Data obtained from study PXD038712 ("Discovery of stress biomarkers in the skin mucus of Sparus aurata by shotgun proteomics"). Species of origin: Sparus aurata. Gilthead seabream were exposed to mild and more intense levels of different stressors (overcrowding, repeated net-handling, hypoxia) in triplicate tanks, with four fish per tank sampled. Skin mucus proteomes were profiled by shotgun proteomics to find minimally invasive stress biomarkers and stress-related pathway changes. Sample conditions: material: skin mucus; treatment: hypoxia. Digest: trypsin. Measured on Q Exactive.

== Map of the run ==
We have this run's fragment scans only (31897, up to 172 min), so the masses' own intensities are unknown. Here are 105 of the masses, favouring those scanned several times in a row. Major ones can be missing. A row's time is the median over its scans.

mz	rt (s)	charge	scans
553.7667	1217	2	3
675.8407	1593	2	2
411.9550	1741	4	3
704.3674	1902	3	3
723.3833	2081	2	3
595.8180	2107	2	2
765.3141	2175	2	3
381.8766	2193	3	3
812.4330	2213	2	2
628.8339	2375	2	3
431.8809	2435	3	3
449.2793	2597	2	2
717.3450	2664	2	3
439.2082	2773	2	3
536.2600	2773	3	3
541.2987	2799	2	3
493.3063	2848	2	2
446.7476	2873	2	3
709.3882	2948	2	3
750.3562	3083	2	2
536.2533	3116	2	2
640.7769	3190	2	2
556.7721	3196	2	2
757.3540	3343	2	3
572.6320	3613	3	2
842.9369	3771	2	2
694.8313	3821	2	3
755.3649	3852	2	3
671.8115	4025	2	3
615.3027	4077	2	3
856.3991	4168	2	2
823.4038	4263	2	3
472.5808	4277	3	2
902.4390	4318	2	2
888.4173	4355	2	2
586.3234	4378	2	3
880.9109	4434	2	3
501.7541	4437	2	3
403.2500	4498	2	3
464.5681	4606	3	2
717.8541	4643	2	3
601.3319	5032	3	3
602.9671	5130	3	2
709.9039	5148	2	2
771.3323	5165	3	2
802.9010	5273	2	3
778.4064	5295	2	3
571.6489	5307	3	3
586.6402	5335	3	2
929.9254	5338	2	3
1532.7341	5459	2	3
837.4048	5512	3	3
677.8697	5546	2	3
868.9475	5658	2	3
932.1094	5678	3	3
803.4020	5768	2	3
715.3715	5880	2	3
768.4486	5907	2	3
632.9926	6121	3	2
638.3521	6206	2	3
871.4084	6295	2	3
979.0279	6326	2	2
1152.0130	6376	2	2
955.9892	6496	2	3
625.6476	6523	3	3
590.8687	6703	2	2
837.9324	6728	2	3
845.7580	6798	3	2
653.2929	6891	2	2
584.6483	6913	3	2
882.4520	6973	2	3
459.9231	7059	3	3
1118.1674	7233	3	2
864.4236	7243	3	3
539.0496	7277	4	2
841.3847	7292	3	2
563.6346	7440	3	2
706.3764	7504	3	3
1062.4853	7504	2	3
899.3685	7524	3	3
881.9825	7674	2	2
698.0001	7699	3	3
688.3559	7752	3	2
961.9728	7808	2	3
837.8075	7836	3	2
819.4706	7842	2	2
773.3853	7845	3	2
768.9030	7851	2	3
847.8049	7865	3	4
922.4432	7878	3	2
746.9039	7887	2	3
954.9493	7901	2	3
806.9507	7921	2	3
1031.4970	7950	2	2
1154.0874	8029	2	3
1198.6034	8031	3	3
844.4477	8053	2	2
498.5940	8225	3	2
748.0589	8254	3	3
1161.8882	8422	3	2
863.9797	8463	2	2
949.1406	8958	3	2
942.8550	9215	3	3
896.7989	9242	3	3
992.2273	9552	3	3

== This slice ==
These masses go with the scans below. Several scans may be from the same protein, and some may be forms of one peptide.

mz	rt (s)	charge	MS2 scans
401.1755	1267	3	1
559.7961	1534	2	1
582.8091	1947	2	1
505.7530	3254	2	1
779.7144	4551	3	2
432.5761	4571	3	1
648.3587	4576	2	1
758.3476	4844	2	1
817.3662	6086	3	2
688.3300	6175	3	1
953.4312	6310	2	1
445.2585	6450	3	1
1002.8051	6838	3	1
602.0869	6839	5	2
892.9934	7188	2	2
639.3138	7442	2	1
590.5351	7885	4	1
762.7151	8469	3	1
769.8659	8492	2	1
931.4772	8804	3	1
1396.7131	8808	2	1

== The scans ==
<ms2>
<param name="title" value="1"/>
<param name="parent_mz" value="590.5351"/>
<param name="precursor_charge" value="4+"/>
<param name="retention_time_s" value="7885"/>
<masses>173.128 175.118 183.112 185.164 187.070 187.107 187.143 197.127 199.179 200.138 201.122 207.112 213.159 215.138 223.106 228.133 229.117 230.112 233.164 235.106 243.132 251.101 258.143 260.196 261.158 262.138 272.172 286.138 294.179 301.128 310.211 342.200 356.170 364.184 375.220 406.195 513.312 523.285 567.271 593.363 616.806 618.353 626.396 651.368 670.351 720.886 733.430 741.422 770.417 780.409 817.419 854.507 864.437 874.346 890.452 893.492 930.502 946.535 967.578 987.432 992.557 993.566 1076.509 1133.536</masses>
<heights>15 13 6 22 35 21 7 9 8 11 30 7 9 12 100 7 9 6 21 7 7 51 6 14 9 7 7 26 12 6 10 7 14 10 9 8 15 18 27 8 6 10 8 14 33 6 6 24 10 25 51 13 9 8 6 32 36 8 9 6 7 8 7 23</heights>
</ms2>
Fragment annotation:
y2 +LK: 260.196
y3(2+) +L: 187.143
y5 +GY: 593.363
y7 +C(+57.02)H: 890.452
y9 +GE: 1076.509
y10 +G: 1133.536
y10(2+): 567.271
y11(2+) +V: 616.806
b2 +SV: 187.107
Proposed peptide: SVFAHYTSFSVGGEC(+57.02)HGYLLK
How sure: good, 90%
Alternatives: nothing close
Probably mixed in: SYLFFTQFK (2+, m/z 590.81): b2 251.101, y2 294.179, b3 364.184, y4 523.285, y5 670.351, y6 817.419, y7 930.502

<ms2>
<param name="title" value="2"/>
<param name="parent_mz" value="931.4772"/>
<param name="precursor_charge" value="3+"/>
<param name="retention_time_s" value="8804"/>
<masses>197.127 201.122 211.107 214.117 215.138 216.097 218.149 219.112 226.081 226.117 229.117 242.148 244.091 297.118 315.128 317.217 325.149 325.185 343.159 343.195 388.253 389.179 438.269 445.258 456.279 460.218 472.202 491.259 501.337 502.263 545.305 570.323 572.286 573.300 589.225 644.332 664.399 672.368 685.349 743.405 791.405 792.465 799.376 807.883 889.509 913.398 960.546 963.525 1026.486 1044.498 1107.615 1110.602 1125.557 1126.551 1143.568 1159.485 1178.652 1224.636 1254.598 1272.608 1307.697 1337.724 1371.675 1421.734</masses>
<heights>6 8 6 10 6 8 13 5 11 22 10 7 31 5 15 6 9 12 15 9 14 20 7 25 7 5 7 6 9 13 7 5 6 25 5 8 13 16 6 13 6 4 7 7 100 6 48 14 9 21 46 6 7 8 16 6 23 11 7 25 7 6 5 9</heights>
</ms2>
Fragment annotation:
y2 +AK: 218.149
y3 +V: 317.217
y4 +A: 388.253
y5 +L: 501.337
y6 +Y: 664.399
y8 +PQ: 889.509
y8(2+): 445.258
y9 +A: 960.546
y10 +F: 1107.615
y11 +A: 1178.652
y12 +E: 1307.697
y13 +N: 1421.734
b3 +AGL: 242.148
b4 +T: 343.195
b5 +L: 456.279
b6 +N: 570.323
b7 +D: 685.349
b10 +MDL: 1044.498
b11 +V: 1143.568
b12 +E: 1272.608
b13 +V: 1371.675
y2-NH3: 201.122
b4-H2O: 325.185
b5-H2O: 438.269
b9-H2O: 913.398
b10-H2O: 1026.486
b11-H2O: 1125.557
b12-H2O: 1254.598
int(LT-H2O): 197.127
int(VN): 214.117
int(LT): 215.138
int(NE-CO): 216.097
int(AF): 219.112
int(NE-H2O): 226.081
int(PQ): 226.117
int(DL): 229.117
int(NE): 244.091
int(NEA-H2O): 297.118
int(NEA): 315.128
int(LND): 343.159
int(PQY): 389.179
int(APQY): 460.218
int(EVNE): 472.202
int(PQYL): 502.263
int(PQYLA): 573.300
int(PQYLAV): 672.368
b11-H2O+i: 1126.551
Proposed peptide: AGLTLNDMDLVEVNEAFAPQYLAVAK
How sure: firm, 99%
Alternatives: nothing close
Probably mixed in: YSQFINFPIYVWASK (2+, m/z 931.98): y4 491.259, y8 963.525, y10 1224.636, y11 1337.724

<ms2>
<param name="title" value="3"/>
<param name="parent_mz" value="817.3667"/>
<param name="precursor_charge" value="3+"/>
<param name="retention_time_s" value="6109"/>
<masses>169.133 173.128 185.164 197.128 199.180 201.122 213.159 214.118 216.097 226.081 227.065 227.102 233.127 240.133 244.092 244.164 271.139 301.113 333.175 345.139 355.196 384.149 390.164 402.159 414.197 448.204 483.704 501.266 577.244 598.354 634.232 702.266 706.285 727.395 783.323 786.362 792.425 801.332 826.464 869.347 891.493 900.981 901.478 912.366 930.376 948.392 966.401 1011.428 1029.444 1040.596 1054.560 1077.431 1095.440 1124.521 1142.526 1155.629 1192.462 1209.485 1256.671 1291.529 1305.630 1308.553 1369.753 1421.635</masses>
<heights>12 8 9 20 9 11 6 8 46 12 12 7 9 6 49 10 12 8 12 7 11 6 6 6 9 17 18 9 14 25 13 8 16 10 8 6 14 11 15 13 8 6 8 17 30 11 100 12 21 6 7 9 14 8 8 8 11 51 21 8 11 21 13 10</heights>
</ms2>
Fragment annotation:
y3 +GEK: 333.175
y4 +D: 448.204
y5 +E: 577.244
y6 +E: 706.285
y7 +Y: 869.347
y8 +P: 966.401
y8(2+): 483.704
y9 +E: 1095.440
y10 +N: 1209.485
y11 +V: 1308.553
y12 +L: 1421.635
b2 +DQ: 244.092
b3 +T: 345.139
b4 +G: 402.159
b8: 702.266
b9 +V: 801.332
b10 +E: 930.376
b11 +V: 1029.444
b12 +L: 1142.526
y8-H2O: 948.392
y9-H2O: 1077.431
y10-NH3: 1192.462
y11-NH3: 1291.529
b2-H2O: 226.081
b2-NH3: 227.065
b4-H2O: 384.149
b9-H2O: 783.323
b10-H2O: 912.366
b11-H2O: 1011.428
b12-H2O: 1124.521
a2: 216.097
int(VL-CO): 185.164
int(VL): 213.159
int(VN): 214.118
int(EP): 227.102
int(GGGE): 301.113
int(EPY): 390.164
int(PYEED): 634.232
Proposed peptide: DQTGGGEGVEVLVNEPYEEDGEK
How sure: firm, 99%
Alternatives: nothing close

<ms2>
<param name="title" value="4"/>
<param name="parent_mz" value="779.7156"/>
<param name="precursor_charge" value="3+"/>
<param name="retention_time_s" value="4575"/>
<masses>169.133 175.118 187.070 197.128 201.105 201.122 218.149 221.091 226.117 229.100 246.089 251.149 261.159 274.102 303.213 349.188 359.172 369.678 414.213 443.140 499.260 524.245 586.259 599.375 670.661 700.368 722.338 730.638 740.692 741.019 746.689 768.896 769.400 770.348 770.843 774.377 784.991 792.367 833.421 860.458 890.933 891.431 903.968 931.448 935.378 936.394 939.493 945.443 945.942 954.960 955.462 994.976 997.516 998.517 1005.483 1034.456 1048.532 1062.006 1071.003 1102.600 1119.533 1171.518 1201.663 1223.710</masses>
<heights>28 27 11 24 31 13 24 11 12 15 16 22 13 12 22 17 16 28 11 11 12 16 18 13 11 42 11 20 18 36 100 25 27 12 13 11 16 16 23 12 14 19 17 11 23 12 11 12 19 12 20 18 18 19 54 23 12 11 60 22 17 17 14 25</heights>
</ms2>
Fragment annotation:
y2 +AK: 218.149
y3 +M: 349.188
y12(2+): 700.368
y13(2+) +H: 768.896
y14(2+) +E: 833.421
y15(2+) +D: 890.933
y16(2+) +Q: 954.960
y17(2+) +T: 1005.483
y17(3+): 670.661
y18(2+) +M: 1071.003
y19(2+) +P: 1119.533
y19(3+): 746.689
b2 +VP: 197.128
b17(2+): 994.976
y2-NH3: 201.122
y18-H2O(2+): 1062.006
a2: 169.133
y13(2+)+i: 769.400
y15(2+)+i: 891.431
y16(2+)+i: 955.462
Proposed peptide: VPMTQDEHPRPQTTLEQMAK
How sure: firm, 99%
Alternatives: nothing close

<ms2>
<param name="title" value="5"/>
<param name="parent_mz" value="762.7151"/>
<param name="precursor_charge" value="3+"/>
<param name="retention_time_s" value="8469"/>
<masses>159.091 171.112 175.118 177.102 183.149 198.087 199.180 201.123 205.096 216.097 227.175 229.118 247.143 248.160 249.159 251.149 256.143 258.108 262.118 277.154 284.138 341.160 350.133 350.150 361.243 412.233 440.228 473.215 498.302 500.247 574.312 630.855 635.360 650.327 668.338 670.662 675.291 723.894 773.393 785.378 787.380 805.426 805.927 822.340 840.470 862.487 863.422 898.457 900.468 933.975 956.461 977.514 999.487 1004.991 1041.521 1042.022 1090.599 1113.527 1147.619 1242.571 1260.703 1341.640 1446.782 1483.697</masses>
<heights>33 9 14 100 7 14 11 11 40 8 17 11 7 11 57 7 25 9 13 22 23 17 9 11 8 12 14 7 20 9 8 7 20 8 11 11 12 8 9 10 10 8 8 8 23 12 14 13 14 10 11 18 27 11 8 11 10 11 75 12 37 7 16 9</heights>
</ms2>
Fragment annotation:
y2 +TK: 248.160
y3 +L: 361.243
y4 +H: 498.302
y5 +H: 635.360
y7 +NI: 862.487
y8 +D: 977.514
y9 +L: 1090.599
y10 +G: 1147.619
y10(2+): 574.312
y11 +L: 1260.703
y11(2+): 630.855
y12 +W: 1446.782
y12(2+): 723.894
y13(2+) +Y: 805.426
y15(2+) +GE: 898.457
y16(2+) +A: 933.975
y19(2+) +GSA: 1041.521
b2 +GF: 205.096
b3 +G: 262.118
b6-H2O: 473.215
b9-H2O: 822.340
a2: 177.102
int(LG): 171.112
int(GSA-H2O): 198.087
int(LD-CO): 201.123
int(GSA): 216.097
int(LD): 229.118
int(IH): 251.149
int(AGE): 258.108
int(GEY): 350.133
int(YW): 350.150
W immonium: 159.091
y13(2+)+i: 805.927
y19(2+)+i: 1042.022
Proposed peptide: GFGSAAGEYWLGLDNIHHLTK
How sure: firm, 99%
Alternatives: nothing close

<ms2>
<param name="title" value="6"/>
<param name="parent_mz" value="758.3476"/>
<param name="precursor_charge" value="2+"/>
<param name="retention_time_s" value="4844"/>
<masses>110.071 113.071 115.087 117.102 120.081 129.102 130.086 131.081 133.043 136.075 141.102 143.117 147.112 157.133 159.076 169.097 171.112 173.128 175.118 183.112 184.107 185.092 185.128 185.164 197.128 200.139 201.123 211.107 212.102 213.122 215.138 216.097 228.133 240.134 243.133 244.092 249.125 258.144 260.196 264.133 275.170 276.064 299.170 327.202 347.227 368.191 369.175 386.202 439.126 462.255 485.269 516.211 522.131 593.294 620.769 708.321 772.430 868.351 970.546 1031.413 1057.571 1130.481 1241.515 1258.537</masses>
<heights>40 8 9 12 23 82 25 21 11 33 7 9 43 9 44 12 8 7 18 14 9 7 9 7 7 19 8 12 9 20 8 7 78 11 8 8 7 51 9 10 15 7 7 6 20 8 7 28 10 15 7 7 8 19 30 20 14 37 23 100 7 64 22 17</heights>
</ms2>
Fragment annotation:
y1 +K: 147.112
y2 +L: 260.196
y3 +S: 347.227
y4 +D: 462.255
y5 +M: 593.294
y6 +D: 708.321
y7 +C(+57.02): 868.351
y8 +Y: 1031.413
y8(2+): 516.211
y9 +V: 1130.481
y10 +Q: 1258.537
b2 +SA: 159.076
b3 +V: 258.144
b4 +Q: 386.202
b5 +V: 485.269
y1-H2O: 129.102
y1-NH3: 130.086
y10-NH3: 1241.515
y10-H2O(2+): 620.769
b3-H2O: 240.134
b4-H2O: 368.191
b4-NH3: 369.175
a2: 131.081
int(AV-CO): 143.117
int(AV): 171.112
int(SL-CO): 173.128
int(SL-H2O): 183.112
int(VQ-CO): 200.139
int(SL): 201.123
int(VQ): 228.133
int(C(+57.02)D): 276.064
int(AVQ): 299.170
int(VQV): 327.202
int(YC(+57.02)D): 439.126
int(C(+57.02)DMD): 522.131
C(cam) immonium: 133.043
Y immonium: 136.075
Proposed peptide: SAVQVYC(+57.02)DMDSLK
How sure: firm, 99%
Alternatives: nothing close

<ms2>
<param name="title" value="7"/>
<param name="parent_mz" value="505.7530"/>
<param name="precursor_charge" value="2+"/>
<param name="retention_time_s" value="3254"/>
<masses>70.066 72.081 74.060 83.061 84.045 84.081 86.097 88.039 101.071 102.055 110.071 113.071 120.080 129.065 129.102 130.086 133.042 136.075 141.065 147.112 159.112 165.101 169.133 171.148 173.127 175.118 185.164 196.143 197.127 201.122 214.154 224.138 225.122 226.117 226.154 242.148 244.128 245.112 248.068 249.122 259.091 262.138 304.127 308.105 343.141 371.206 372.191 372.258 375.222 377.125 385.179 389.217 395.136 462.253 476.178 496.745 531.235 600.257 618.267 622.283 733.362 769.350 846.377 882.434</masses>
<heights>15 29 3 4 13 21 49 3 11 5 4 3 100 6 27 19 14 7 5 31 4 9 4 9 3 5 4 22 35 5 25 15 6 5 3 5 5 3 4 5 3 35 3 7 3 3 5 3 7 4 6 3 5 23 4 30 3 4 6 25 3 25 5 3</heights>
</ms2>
Fragment annotation:
y1 +K: 147.112
y2 +D: 262.138
y3 +I: 375.222
y4 +S: 462.253
y5 +C(+57.02): 622.283
y6 +F: 769.350
y6(2+): 385.179
y7 +L: 882.434
b2 +QL: 242.148
b3 +F: 389.217
y1-H2O: 129.102
y1-NH3: 130.086
y2-H2O: 244.128
y2-NH3: 245.112
b2-H2O: 224.138
b2-NH3: 225.122
b3-H2O: 371.206
b3-NH3: 372.191
b4-H2O: 531.235
b5-H2O: 618.267
b7-H2O: 846.377
a1: 101.071
a2: 214.154
parent-H2O(2+): 496.745
int(SI-CO): 173.127
int(SI): 201.122
int(C(+57.02)S): 248.068
int(FC(+57.02)): 308.105
int(FC(+57.02)S-H2O): 377.125
int(FC(+57.02)S): 395.136
int(C(+57.02)SID): 476.178
Q-NH3 immonium: 84.045
K-NH3 immonium: 84.081
L/I immonium: 86.097
D immonium: 88.039
F immonium: 120.080
C(cam) immonium: 133.042
Proposed peptide: QLFC(+57.02)SIDK
How sure: firm, 99%
Alternatives: nothing close

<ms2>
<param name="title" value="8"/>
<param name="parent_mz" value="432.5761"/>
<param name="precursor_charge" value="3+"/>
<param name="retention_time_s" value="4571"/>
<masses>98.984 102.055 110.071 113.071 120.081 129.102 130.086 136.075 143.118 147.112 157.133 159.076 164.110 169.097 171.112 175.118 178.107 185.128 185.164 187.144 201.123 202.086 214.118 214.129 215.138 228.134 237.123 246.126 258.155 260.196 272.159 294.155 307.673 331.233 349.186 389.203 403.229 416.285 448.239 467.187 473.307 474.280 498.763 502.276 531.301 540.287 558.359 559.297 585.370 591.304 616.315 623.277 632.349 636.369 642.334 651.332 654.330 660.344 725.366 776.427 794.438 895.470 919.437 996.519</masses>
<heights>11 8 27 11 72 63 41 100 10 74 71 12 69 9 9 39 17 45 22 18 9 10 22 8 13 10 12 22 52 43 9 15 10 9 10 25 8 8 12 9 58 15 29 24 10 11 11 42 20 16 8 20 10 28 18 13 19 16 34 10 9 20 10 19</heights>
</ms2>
Fragment annotation:
y1 +K: 147.112
y2 +L: 260.196
y4 +GV: 416.285
y5 +G: 473.307
y6 +Y: 636.369
y8 +GT: 794.438
b2 +RT: 258.155
b3(2+) +P: 178.107
b4 +F: 502.276
b5 +G: 559.297
b6 +T: 660.344
y1-H2O: 129.102
y1-NH3: 130.086
y8-H2O: 776.427
b6-H2O: 642.334
b9-H2O: 919.437
a4: 474.280
a5: 531.301
a6: 632.349
int(GT): 159.076
int(GGV): 214.118
int(PFGTYG): 623.277
F immonium: 120.081
Y immonium: 136.075
Proposed peptide: RTPFGTYGGVLK
How sure: firm, 99%
Alternatives: nothing close
Probably mixed in: IAITGLANHLDR (3+, m/z 431.91): y1 175.118, b2 185.128, y3 403.229, y4 540.287, y5 654.330, y6 725.366, y8 895.470, y9 996.519

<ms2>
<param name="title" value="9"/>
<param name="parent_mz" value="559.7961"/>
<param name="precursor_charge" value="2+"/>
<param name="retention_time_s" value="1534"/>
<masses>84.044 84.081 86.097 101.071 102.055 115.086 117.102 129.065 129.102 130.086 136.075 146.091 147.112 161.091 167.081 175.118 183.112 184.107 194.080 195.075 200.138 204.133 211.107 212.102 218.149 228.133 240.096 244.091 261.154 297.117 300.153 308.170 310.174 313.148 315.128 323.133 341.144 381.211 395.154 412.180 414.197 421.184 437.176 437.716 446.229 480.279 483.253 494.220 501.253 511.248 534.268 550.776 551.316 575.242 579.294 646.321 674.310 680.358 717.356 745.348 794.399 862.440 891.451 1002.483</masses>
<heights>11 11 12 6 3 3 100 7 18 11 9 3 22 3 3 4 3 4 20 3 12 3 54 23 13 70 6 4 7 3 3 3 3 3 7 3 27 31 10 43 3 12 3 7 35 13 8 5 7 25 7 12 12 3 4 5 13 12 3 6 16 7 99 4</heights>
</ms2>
Fragment annotation:
y1 +K: 147.112
y2 +A: 218.149
y3 +Y: 381.211
y4 +V: 480.279
y5 +A: 551.316
y6 +E: 680.358
y7 +N: 794.399
y8 +P: 891.451
y8(2+): 446.229
b2 +VQ: 228.133
y1-H2O: 129.102
y1-NH3: 130.086
y8-NH3(2+): 437.716
y9-NH3: 1002.483
y9-H2O(2+): 501.253
b2-NH3: 211.107
a2: 200.138
int(PN-CO): 184.107
int(PN): 212.102
int(NE): 244.091
int(NEA-H2O): 297.117
int(EAV): 300.153
int(NEA): 315.128
int(PNE-H2O): 323.133
int(PNE): 341.144
int(PNEA): 412.180
int(NEAV): 414.197
int(PNEAV): 511.248
int(PNEAVY): 674.310
E-H2O immonium: 84.044
K-NH3 immonium: 84.081
Q immonium: 101.071
E immonium: 102.055
Y immonium: 136.075
Proposed peptide: VQPNEAVYAK
How sure: firm, 99%
Alternatives: nothing close

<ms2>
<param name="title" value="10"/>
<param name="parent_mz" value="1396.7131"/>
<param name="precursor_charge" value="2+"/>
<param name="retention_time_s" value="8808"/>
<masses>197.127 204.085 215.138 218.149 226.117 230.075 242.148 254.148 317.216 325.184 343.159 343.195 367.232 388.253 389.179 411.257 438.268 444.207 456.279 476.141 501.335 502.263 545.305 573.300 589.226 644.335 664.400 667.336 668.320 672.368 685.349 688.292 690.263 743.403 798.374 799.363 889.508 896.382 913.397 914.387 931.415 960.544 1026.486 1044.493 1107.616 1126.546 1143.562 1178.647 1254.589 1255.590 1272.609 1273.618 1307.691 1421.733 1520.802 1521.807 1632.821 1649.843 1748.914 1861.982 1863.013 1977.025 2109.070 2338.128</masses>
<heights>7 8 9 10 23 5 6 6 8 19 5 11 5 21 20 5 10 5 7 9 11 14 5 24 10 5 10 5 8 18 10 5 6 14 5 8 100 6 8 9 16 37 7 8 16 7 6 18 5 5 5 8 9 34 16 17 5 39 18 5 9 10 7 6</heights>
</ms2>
Same neutral mass as scan 2, at another charge and at about the same time. The peaks in common include that scan's y5, y6, y8, y9, y10, y11, y12 and y13.
Fragment annotation:
y2 +AK: 218.149
y3 +V: 317.216
y4 +A: 388.253
y5 +L: 501.335
y6 +Y: 664.400
y8 +PQ: 889.508
y9 +A: 960.544
y10 +F: 1107.616
y11 +A: 1178.647
y12 +E: 1307.691
y13 +N: 1421.733
y14 +V: 1520.802
y15 +E: 1649.843
y16 +V: 1748.914
y17 +L: 1861.982
y18 +D: 1977.025
b3 +AGL: 242.148
b4 +T: 343.195
b5 +L: 456.279
b7 +ND: 685.349
b9 +MD: 931.415
b10 +L: 1044.493
b11 +V: 1143.562
b12 +E: 1272.609
y15-NH3: 1632.821
b4-H2O: 325.184
b5-H2O: 438.268
b7-H2O: 667.336
b7-NH3: 668.320
b8-H2O: 798.374
b8-NH3: 799.363
b9-H2O: 913.397
b9-NH3: 914.387
b10-H2O: 1026.486
b11-NH3: 1126.546
b12-H2O: 1254.589
b12-NH3: 1255.590
int(LT-H2O): 197.127
int(LT): 215.138
int(PQ): 226.117
int(ND): 230.075
int(LND): 343.159
int(PQY): 389.179
int(TLND): 444.207
int(NDMD): 476.141
int(PQYL): 502.263
int(PQYLA): 573.300
int(PQYLAV): 672.368
y14+i: 1521.807
Proposed peptide: AGLTLNDMDLVEVNEAFAPQYLAVAK
How sure: firm, 99%
Alternatives: nothing close

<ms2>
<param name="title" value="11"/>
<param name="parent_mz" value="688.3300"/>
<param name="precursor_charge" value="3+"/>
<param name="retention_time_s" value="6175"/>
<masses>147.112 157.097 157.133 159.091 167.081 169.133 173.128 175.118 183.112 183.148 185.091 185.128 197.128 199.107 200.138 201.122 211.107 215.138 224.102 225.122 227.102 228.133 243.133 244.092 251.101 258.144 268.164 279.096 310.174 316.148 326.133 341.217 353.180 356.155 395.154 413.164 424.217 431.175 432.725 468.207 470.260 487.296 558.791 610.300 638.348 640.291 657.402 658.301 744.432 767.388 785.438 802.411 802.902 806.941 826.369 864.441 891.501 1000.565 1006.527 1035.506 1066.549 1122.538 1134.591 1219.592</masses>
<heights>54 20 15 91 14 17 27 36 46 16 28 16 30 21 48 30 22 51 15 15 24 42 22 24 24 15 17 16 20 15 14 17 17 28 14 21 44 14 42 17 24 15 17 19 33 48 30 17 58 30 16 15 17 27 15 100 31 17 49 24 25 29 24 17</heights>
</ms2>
Fragment annotation:
y1 +K: 147.112
y2 +Y: 310.174
y3 +N: 424.217
y5 +TI: 638.348
y6 +E: 767.388
y7 +P: 864.441
y7(2+): 432.725
y9 +GN: 1035.506
y10 +S: 1122.538
y11 +P: 1219.592
y11(2+): 610.300
b2 +QV: 228.133
b6: 658.301
b2-NH3: 211.107
b3-NH3: 326.133
b4-NH3: 413.164
b6-H2O: 640.291
b7-H2O: 826.369
a2: 200.138
int(PS-CO): 157.097
int(PS-H2O): 167.081
int(SI-CO): 173.128
int(SI-H2O): 183.112
int(PS): 185.091
int(TI-H2O): 197.128
int(PE-CO): 199.107
int(SI): 201.122
int(TI): 215.138
int(PE): 227.102
int(DSI): 316.148
int(PSGN): 356.155
int(DSID): 431.175
W immonium: 159.091
Proposed peptide: QVDSIDWPSGNPETINYK
How sure: firm, 99%
Alternatives: nothing close
Probably mixed in: EIQDFSGLQALR (2+, m/z 688.86): y1 175.118, b2 243.133, y4 487.296, y6 657.402, y7 744.432, y8 891.501, y9 1006.527, y10 1134.591

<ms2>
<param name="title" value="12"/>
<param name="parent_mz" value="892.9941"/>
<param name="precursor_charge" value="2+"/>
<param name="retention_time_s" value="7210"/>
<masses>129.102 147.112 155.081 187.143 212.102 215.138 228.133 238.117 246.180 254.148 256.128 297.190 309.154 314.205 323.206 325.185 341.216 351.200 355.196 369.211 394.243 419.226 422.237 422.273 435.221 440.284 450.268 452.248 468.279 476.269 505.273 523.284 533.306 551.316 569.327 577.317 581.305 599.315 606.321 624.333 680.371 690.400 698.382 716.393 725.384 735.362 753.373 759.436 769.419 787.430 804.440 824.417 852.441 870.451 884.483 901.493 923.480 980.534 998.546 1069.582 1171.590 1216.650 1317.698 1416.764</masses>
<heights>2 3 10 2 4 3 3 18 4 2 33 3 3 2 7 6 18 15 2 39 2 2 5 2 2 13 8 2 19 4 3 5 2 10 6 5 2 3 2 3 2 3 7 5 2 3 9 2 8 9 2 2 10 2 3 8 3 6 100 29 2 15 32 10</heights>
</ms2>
Fragment annotation: none
Proposed peptide: unknown

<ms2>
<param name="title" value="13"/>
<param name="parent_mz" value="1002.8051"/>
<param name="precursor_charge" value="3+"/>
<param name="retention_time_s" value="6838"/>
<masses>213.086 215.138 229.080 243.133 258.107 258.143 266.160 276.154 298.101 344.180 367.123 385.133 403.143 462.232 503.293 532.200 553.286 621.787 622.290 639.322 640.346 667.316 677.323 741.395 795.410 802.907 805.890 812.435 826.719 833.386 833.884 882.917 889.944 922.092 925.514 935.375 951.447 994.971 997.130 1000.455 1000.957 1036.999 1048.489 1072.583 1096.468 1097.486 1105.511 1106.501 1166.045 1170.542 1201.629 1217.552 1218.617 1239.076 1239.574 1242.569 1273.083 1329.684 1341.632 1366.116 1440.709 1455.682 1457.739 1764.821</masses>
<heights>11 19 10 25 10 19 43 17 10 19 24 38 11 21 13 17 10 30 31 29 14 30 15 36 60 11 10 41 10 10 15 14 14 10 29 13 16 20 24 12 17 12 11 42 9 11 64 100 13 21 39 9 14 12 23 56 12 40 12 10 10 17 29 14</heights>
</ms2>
Fragment annotation:
y2 +EK: 276.154
y3 +W: 462.232
y5 +SQ: 677.323
y8 +LEE: 1048.489
y9 +G: 1105.511
y10 +H: 1242.569
y10(2+): 621.787
y11 +V: 1341.632
y12 +N: 1455.682
y17(2+): 1000.455
y19(2+) +PD: 1106.501
y20(2+) +K: 1170.542
y21(2+) +H: 1239.076
y23(3+) +TW: 922.092
b2 +IE: 243.133
b3 +T: 344.180
b5 +WH: 667.316
b6 +K: 795.410
b14(2+): 833.386
b15 +V: 1764.821
b15(2+): 882.917
b16(2+) +H: 951.447
b22(2+): 1273.083
b23(2+) +W: 1366.116
y2-H2O: 258.143
y19-H2O(2+): 1097.486
a2: 215.138
a5: 639.322
parent-NH3(3+): 997.130
int(PD): 213.086
int(HK): 266.160
int(TWHK): 553.286
y10(2+)+i: 622.290
b14(2+)+i: 833.884
y17(2+)+i: 1000.957
y21(2+)+i: 1239.574
Proposed peptide: IETWHKPDMGNLENVHGLEESQWEK
How sure: firm, 99%
Alternatives: nothing close

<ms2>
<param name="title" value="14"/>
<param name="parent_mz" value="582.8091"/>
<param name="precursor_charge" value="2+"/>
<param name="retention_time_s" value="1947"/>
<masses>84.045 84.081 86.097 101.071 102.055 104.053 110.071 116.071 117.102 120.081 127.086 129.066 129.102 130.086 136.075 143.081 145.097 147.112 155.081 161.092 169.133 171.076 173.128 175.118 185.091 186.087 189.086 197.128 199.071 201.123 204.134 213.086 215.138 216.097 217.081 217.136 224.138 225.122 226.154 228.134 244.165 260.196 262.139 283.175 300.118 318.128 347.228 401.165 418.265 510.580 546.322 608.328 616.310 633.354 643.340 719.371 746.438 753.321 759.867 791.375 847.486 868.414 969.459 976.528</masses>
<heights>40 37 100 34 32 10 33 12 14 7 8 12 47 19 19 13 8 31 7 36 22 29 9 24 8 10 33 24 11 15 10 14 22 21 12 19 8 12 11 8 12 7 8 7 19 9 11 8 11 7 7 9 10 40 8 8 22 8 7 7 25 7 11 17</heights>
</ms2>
Fragment annotation:
y1 +K: 147.112
y2 +L: 260.196
y3 +S: 347.228
y4 +A: 418.265
y5 +Q: 546.322
y6 +S: 633.354
y7 +L: 746.438
y8 +T: 847.486
y9 +E: 976.528
b2 +TS: 189.086
b3 +E: 318.128
y1-H2O: 129.102
y1-NH3: 130.086
b2-H2O: 171.076
b3-H2O: 300.118
b4-H2O: 401.165
a2: 161.092
E-H2O immonium: 84.045
K-NH3 immonium: 84.081
L/I immonium: 86.097
Q immonium: 101.071
E immonium: 102.055
Proposed peptide: TSETLSQASLK
How sure: firm, 99%
Alternatives: nothing close

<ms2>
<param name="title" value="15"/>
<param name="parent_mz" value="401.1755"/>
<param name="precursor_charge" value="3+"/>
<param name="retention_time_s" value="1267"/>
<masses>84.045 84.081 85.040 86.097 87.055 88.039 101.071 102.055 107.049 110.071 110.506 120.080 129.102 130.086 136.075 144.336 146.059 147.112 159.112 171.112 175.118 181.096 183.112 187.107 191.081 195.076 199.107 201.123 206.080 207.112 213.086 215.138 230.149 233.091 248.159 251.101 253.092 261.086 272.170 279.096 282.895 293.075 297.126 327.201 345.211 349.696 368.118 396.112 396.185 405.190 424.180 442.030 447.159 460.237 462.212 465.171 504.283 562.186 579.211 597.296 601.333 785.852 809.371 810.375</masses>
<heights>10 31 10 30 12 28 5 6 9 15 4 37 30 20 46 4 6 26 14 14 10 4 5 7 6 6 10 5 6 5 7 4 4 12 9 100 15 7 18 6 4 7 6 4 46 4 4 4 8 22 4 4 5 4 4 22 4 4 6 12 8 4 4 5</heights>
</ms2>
Fragment annotation:
y1 +K: 147.112
y2 +T: 248.159
y3 +P: 345.211
y4 +D: 460.237
y5 +H: 597.296
y7 +PD: 809.371
y7(2+): 405.190
y8(2+) +N: 462.212
b2 +DY: 279.096
y1-H2O: 129.102
y1-NH3: 130.086
y2-H2O: 230.149
y3-H2O: 327.201
y7-H2O(2+): 396.185
b2-H2O: 261.086
a1: 88.039
a2: 251.101
int(PT-CO): 171.112
int(PT-H2O): 181.096
int(PT): 199.107
int(PD): 213.086
int(DH): 253.092
int(DHD): 368.118
int(PDHD): 465.171
K-NH3 immonium: 84.081
N immonium: 87.055
H immonium: 110.071
Y immonium: 136.075
Proposed peptide: DYNPDHDPTK
How sure: firm, 99%
Alternatives: nothing close

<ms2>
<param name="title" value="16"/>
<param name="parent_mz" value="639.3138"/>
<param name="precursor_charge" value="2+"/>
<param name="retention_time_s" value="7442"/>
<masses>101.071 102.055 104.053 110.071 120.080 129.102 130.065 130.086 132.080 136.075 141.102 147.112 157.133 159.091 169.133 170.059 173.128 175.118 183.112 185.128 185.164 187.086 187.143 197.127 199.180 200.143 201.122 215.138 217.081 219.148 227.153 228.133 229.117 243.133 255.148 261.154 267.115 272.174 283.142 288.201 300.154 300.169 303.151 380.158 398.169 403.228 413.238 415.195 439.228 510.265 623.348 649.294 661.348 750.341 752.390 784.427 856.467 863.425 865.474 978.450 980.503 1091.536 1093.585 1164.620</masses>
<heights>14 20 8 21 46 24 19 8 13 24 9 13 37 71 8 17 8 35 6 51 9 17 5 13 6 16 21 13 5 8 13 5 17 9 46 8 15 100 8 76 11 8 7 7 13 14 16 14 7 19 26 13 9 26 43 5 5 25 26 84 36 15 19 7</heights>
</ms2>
Fragment annotation:
y1 +R: 175.118
y2 +I: 288.201
y3 +D: 403.228
y5 +MD: 649.294
y6 +T: 750.341
y7 +L: 863.425
y8 +D: 978.450
y9 +I: 1091.536
b2 +WI: 300.169
b3 +D: 415.195
b4-H2O: 510.265
a2: 272.174
M immonium: 104.053
W immonium: 159.091
Proposed peptide: WIDLTMDDIR
How sure: firm, 99%
Alternatives: nothing close

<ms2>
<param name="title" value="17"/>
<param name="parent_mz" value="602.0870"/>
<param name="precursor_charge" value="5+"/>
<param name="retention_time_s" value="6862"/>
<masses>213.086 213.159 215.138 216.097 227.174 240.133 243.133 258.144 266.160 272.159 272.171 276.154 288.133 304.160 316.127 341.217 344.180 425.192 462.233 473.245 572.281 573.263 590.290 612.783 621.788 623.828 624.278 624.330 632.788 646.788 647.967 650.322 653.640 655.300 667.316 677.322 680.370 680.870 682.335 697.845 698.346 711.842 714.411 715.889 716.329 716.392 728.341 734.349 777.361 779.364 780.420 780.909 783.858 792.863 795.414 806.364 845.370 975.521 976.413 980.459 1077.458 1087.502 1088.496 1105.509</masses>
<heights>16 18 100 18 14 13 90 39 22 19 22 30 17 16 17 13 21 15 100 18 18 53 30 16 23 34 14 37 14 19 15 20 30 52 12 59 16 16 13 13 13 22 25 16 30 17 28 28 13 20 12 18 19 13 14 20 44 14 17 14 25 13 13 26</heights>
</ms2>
The same neutral mass as scan 13, at another charge and at about the same time. Recurring here: scan 13's b3, b5, b6, y2, y3, y5, y9 and y10(2+).
Fragment annotation:
y2 +EK: 276.154
y3 +W: 462.233
y4 +Q: 590.290
y5 +S: 677.322
y6 +E: 806.364
y9 +GLE: 1105.509
y10(2+) +H: 621.788
y12(2+) +NV: 728.341
y13(2+) +E: 792.863
b2 +IE: 243.133
b3 +T: 344.180
b5 +WH: 667.316
b6 +K: 795.414
b11(2+): 655.300
b12(2+) +L: 711.842
b17(3+): 653.640
b19(3+) +LE: 734.349
b20(3+) +E: 777.361
y2-H2O: 258.144
y4-H2O: 572.281
y4-NH3: 573.263
y9-H2O: 1087.502
y10-H2O(2+): 612.783
y13-H2O(2+): 783.858
b11-NH3(2+): 646.788
a2: 215.138
int(PD): 213.086
int(SQ): 216.097
int(HK): 266.160
int(TW): 288.133
int(WE): 316.127
int(TWH): 425.192
y9-H2O+i: 1088.496
Proposed peptide: IETWHKPDMGNLENVHGLEESQWEK
How sure: firm, 99%
Alternatives: nothing close

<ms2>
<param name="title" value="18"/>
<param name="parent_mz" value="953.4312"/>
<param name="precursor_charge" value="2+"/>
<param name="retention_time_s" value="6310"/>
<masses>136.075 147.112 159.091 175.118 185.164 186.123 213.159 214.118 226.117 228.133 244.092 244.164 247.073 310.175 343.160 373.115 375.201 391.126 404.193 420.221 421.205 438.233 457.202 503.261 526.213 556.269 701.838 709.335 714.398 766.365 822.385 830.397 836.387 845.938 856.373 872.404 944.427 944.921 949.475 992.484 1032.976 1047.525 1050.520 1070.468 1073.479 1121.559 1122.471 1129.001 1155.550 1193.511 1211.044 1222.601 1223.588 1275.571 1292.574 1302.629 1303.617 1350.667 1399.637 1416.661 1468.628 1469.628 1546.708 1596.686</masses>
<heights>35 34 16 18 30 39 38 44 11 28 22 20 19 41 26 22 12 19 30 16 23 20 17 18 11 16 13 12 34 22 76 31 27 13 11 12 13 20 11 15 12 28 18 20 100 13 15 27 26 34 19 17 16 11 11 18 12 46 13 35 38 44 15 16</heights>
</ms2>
Fragment annotation:
y1 +K: 147.112
y2 +Y: 310.175
y3 +Q: 438.233
y6 +PWD: 836.387
y7 +R: 992.484
y8 +Y: 1155.550
y9 +F: 1302.629
y10 +N: 1416.661
y13(2+) +GSV: 830.397
b2 +MD: 247.073
b4 +GS: 391.126
b9: 1070.468
b12 +PWD: 1468.628
b13 +Q: 1596.686
y3-H2O: 420.221
y3-NH3: 421.205
y10-NH3: 1399.637
b4-H2O: 373.115
parent-H2O(2+): 944.427
parent-NH3(2+): 944.921
Y immonium: 136.075
W immonium: 159.091
b12+i: 1469.628
Proposed peptide: MDGSVNFYRPWDQYK
How sure: firm, 99%
Alternatives: nothing close

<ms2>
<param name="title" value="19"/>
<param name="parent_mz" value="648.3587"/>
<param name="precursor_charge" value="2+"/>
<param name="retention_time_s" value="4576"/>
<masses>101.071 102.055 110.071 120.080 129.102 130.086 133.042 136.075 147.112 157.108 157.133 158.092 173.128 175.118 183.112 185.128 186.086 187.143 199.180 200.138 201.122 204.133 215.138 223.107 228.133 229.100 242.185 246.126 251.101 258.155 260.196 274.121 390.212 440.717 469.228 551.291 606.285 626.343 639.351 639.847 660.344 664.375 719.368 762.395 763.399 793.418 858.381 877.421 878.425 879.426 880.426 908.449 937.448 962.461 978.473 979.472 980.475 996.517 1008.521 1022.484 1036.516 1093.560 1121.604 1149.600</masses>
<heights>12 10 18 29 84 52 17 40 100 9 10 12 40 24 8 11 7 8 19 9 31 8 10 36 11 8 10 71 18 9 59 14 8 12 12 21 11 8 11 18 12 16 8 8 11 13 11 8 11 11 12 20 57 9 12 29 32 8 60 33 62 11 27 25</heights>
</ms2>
Same neutral mass as scan 8, in a different charge state and at about the same time. Shared peaks include scan 8's b2, b6, y1 and y2.
Fragment annotation:
y1 +K: 147.112
y2 +L: 260.196
b2 +RT: 258.155
b6: 660.344
b8 +YG: 880.426
b8(2+): 440.717
b9 +G: 937.448
b9(2+): 469.228
b10 +V: 1036.516
b11 +L: 1149.600
y1-H2O: 129.102
y1-NH3: 130.086
y2-H2O: 242.185
a10: 1008.521
a11: 1121.604
parent-H2O(2+): 639.351
parent-NH3(2+): 639.847
F immonium: 120.080
Y immonium: 136.075
Proposed peptide: RTPFGTYGGVLK
How sure: firm, 99%
Alternatives: nothing close
Probably mixed in: C(+57.02)LNDEIFQTR (2+, m/z 648.30): y1 175.118, b2 274.121, y4 551.291, y5 664.375, y6 793.418, y7 908.449, y8 1022.484

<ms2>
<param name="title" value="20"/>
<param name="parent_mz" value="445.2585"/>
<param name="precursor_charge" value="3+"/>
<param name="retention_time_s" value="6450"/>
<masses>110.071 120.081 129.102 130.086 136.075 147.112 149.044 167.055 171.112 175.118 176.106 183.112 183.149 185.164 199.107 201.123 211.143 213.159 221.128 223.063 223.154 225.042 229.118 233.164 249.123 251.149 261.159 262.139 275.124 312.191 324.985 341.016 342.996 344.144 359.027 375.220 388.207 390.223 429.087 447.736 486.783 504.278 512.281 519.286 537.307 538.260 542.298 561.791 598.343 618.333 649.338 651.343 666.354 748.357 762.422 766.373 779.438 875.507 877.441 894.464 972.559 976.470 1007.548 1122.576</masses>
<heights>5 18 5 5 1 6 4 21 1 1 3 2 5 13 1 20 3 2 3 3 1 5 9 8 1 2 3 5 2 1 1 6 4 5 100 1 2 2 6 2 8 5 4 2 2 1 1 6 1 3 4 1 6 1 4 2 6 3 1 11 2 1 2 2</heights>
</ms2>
Fragment annotation:
y1 +K: 147.112
y2 +D: 262.139
y3 +I: 375.220
y4 +H: 512.281
y5 +H: 649.338
y6 +L: 762.422
y7 +L: 875.507
y8 +P: 972.559
y8(2+): 486.783
y9(2+) +T: 537.307
b2 +IF: 261.159
y1-H2O: 129.102
y1-NH3: 130.086
a2: 233.164
int(TPL): 312.191
int(LHH): 388.207
int(PLLHH): 598.343
H immonium: 110.071
F immonium: 120.081
Proposed peptide: IFTPLLHHIDK
How sure: firm, 99%
Alternatives: nothing close
Probably mixed in: VLDLDLFRTDK (3+, m/z 445.58): b2 213.159, y4 519.286, y5 666.354, y6 779.438, y7 894.464, y8 1007.548, y9 1122.576

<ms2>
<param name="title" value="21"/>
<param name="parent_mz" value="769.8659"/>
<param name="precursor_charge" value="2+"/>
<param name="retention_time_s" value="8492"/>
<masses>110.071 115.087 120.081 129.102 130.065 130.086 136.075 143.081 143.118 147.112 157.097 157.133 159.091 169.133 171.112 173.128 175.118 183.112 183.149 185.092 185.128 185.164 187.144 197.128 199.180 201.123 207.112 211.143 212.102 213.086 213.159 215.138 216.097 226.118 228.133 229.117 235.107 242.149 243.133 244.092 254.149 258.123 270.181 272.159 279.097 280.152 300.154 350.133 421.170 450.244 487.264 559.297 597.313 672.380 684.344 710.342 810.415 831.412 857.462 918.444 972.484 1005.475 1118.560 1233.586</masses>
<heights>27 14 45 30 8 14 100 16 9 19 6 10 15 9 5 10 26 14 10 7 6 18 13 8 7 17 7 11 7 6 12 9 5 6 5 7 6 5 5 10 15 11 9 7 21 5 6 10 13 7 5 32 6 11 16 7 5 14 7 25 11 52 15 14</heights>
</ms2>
Fragment annotation:
y1 +R: 175.118
y3 +FQ: 450.244
y4 +F: 597.313
y5 +S: 684.344
y6 +F: 831.412
y7 +S: 918.444
y8 +S: 1005.475
y9 +L: 1118.560
y10 +D: 1233.586
b2 +AA: 143.081
b4 +YD: 421.170
a2: 115.087
int(LS-CO): 173.128
int(LS-H2O): 183.112
int(LS): 201.123
int(AY-CO): 207.112
int(DL): 229.117
int(AY): 235.107
int(YD): 279.097
int(AYD): 350.133
F immonium: 120.081
Y immonium: 136.075
Proposed peptide: AAYDLSSFSFFQR
How sure: firm, 99%
Alternatives: nothing close

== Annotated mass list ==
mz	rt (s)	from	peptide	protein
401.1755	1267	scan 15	DYNPDHDPTK	PITPNA
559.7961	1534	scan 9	VQPNEAVYAK	G6PD
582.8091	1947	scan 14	TSETLSQASLK	tpd52
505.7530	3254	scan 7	QLFC(+57.02)SIDK	PITPNA
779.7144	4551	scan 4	VPMTQDEHPRPQTTLEQMAK	ACAA2
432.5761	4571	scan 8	RTPFGTYGGVLK	ACAA2
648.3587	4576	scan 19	RTPFGTYGGVLK	ACAA2
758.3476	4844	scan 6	SAVQVYC(+57.02)DMDSLK	a variant or close relative of Microfibril-associated glycoprotein 4-like (A0A671WQ34)
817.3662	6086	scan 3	DQTGGGEGVEVLVNEPYEEDGEK	PITPNA
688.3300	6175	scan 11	QVDSIDWPSGNPETINYK	YKT6
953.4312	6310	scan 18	MDGSVNFYRPWDQYK	a variant or close relative of Microfibril-associated glycoprotein 4-like (A0A671WQ34)
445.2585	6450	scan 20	IFTPLLHHIDK	G6PD
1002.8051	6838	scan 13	IETWHKPDMGNLENVHGLEESQWEK	PITPNA
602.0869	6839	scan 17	IETWHKPDMGNLENVHGLEESQWEK	PITPNA
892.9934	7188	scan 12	unassigned	-
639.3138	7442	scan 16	WIDLTMDDIR	PITPNA
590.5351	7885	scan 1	SVFAHYTSFSVGGEC(+57.02)HGYLLK	a variant or close relative of Microfibril-associated glycoprotein 4-like (A0A671WQ34)
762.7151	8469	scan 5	GFGSAAGEYWLGLDNIHHLTK	Microfibril-associated glycoprotein 4-like (A0A671WQ34)
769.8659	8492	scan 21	AAYDLSSFSFFQR	YKT6
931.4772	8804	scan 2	AGLTLNDMDLVEVNEAFAPQYLAVAK	ACAA2
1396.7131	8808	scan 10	AGLTLNDMDLVEVNEAFAPQYLAVAK	ACAA2

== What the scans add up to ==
- Scans 1, 5, 6 and 18: 4 peptides of Microfibril-associated glycoprotein 4-like (LOC115578174, A0A671WQ34) or of its close relatives.
- Scans 2, 4, 8, 10 and 19: 3 peptides of 3-ketoacyl-CoA thiolase, mitochondrial (ACAA2, A0A0B4KJJ6). These scans cover residues 14-25, 215-234 and 307-332 of its 396 residues.
- Scans 3, 7, 13, 15, 16 and 17: 5 peptides of Phosphatidylinositol transfer protein alpha isoform (PITPNA, A0A671Y4W1). These scans cover residues 37-59, 108-132, 149-158 and 221-238 of its 273 residues.
- Scans 9 and 20: 2 peptides of Glucose-6-phosphate 1-dehydrogenase (G6PD, A0A671W2T6). These scans cover residues 421-430 and 491-501 of its 542 residues.
- Scans 11 and 21: 2 peptides of YKT6 v-SNARE homolog (S. cerevisiae) (YKT6, A0A671Y4I5). These scans cover residues 21-33 and 121-138 of its 215 residues.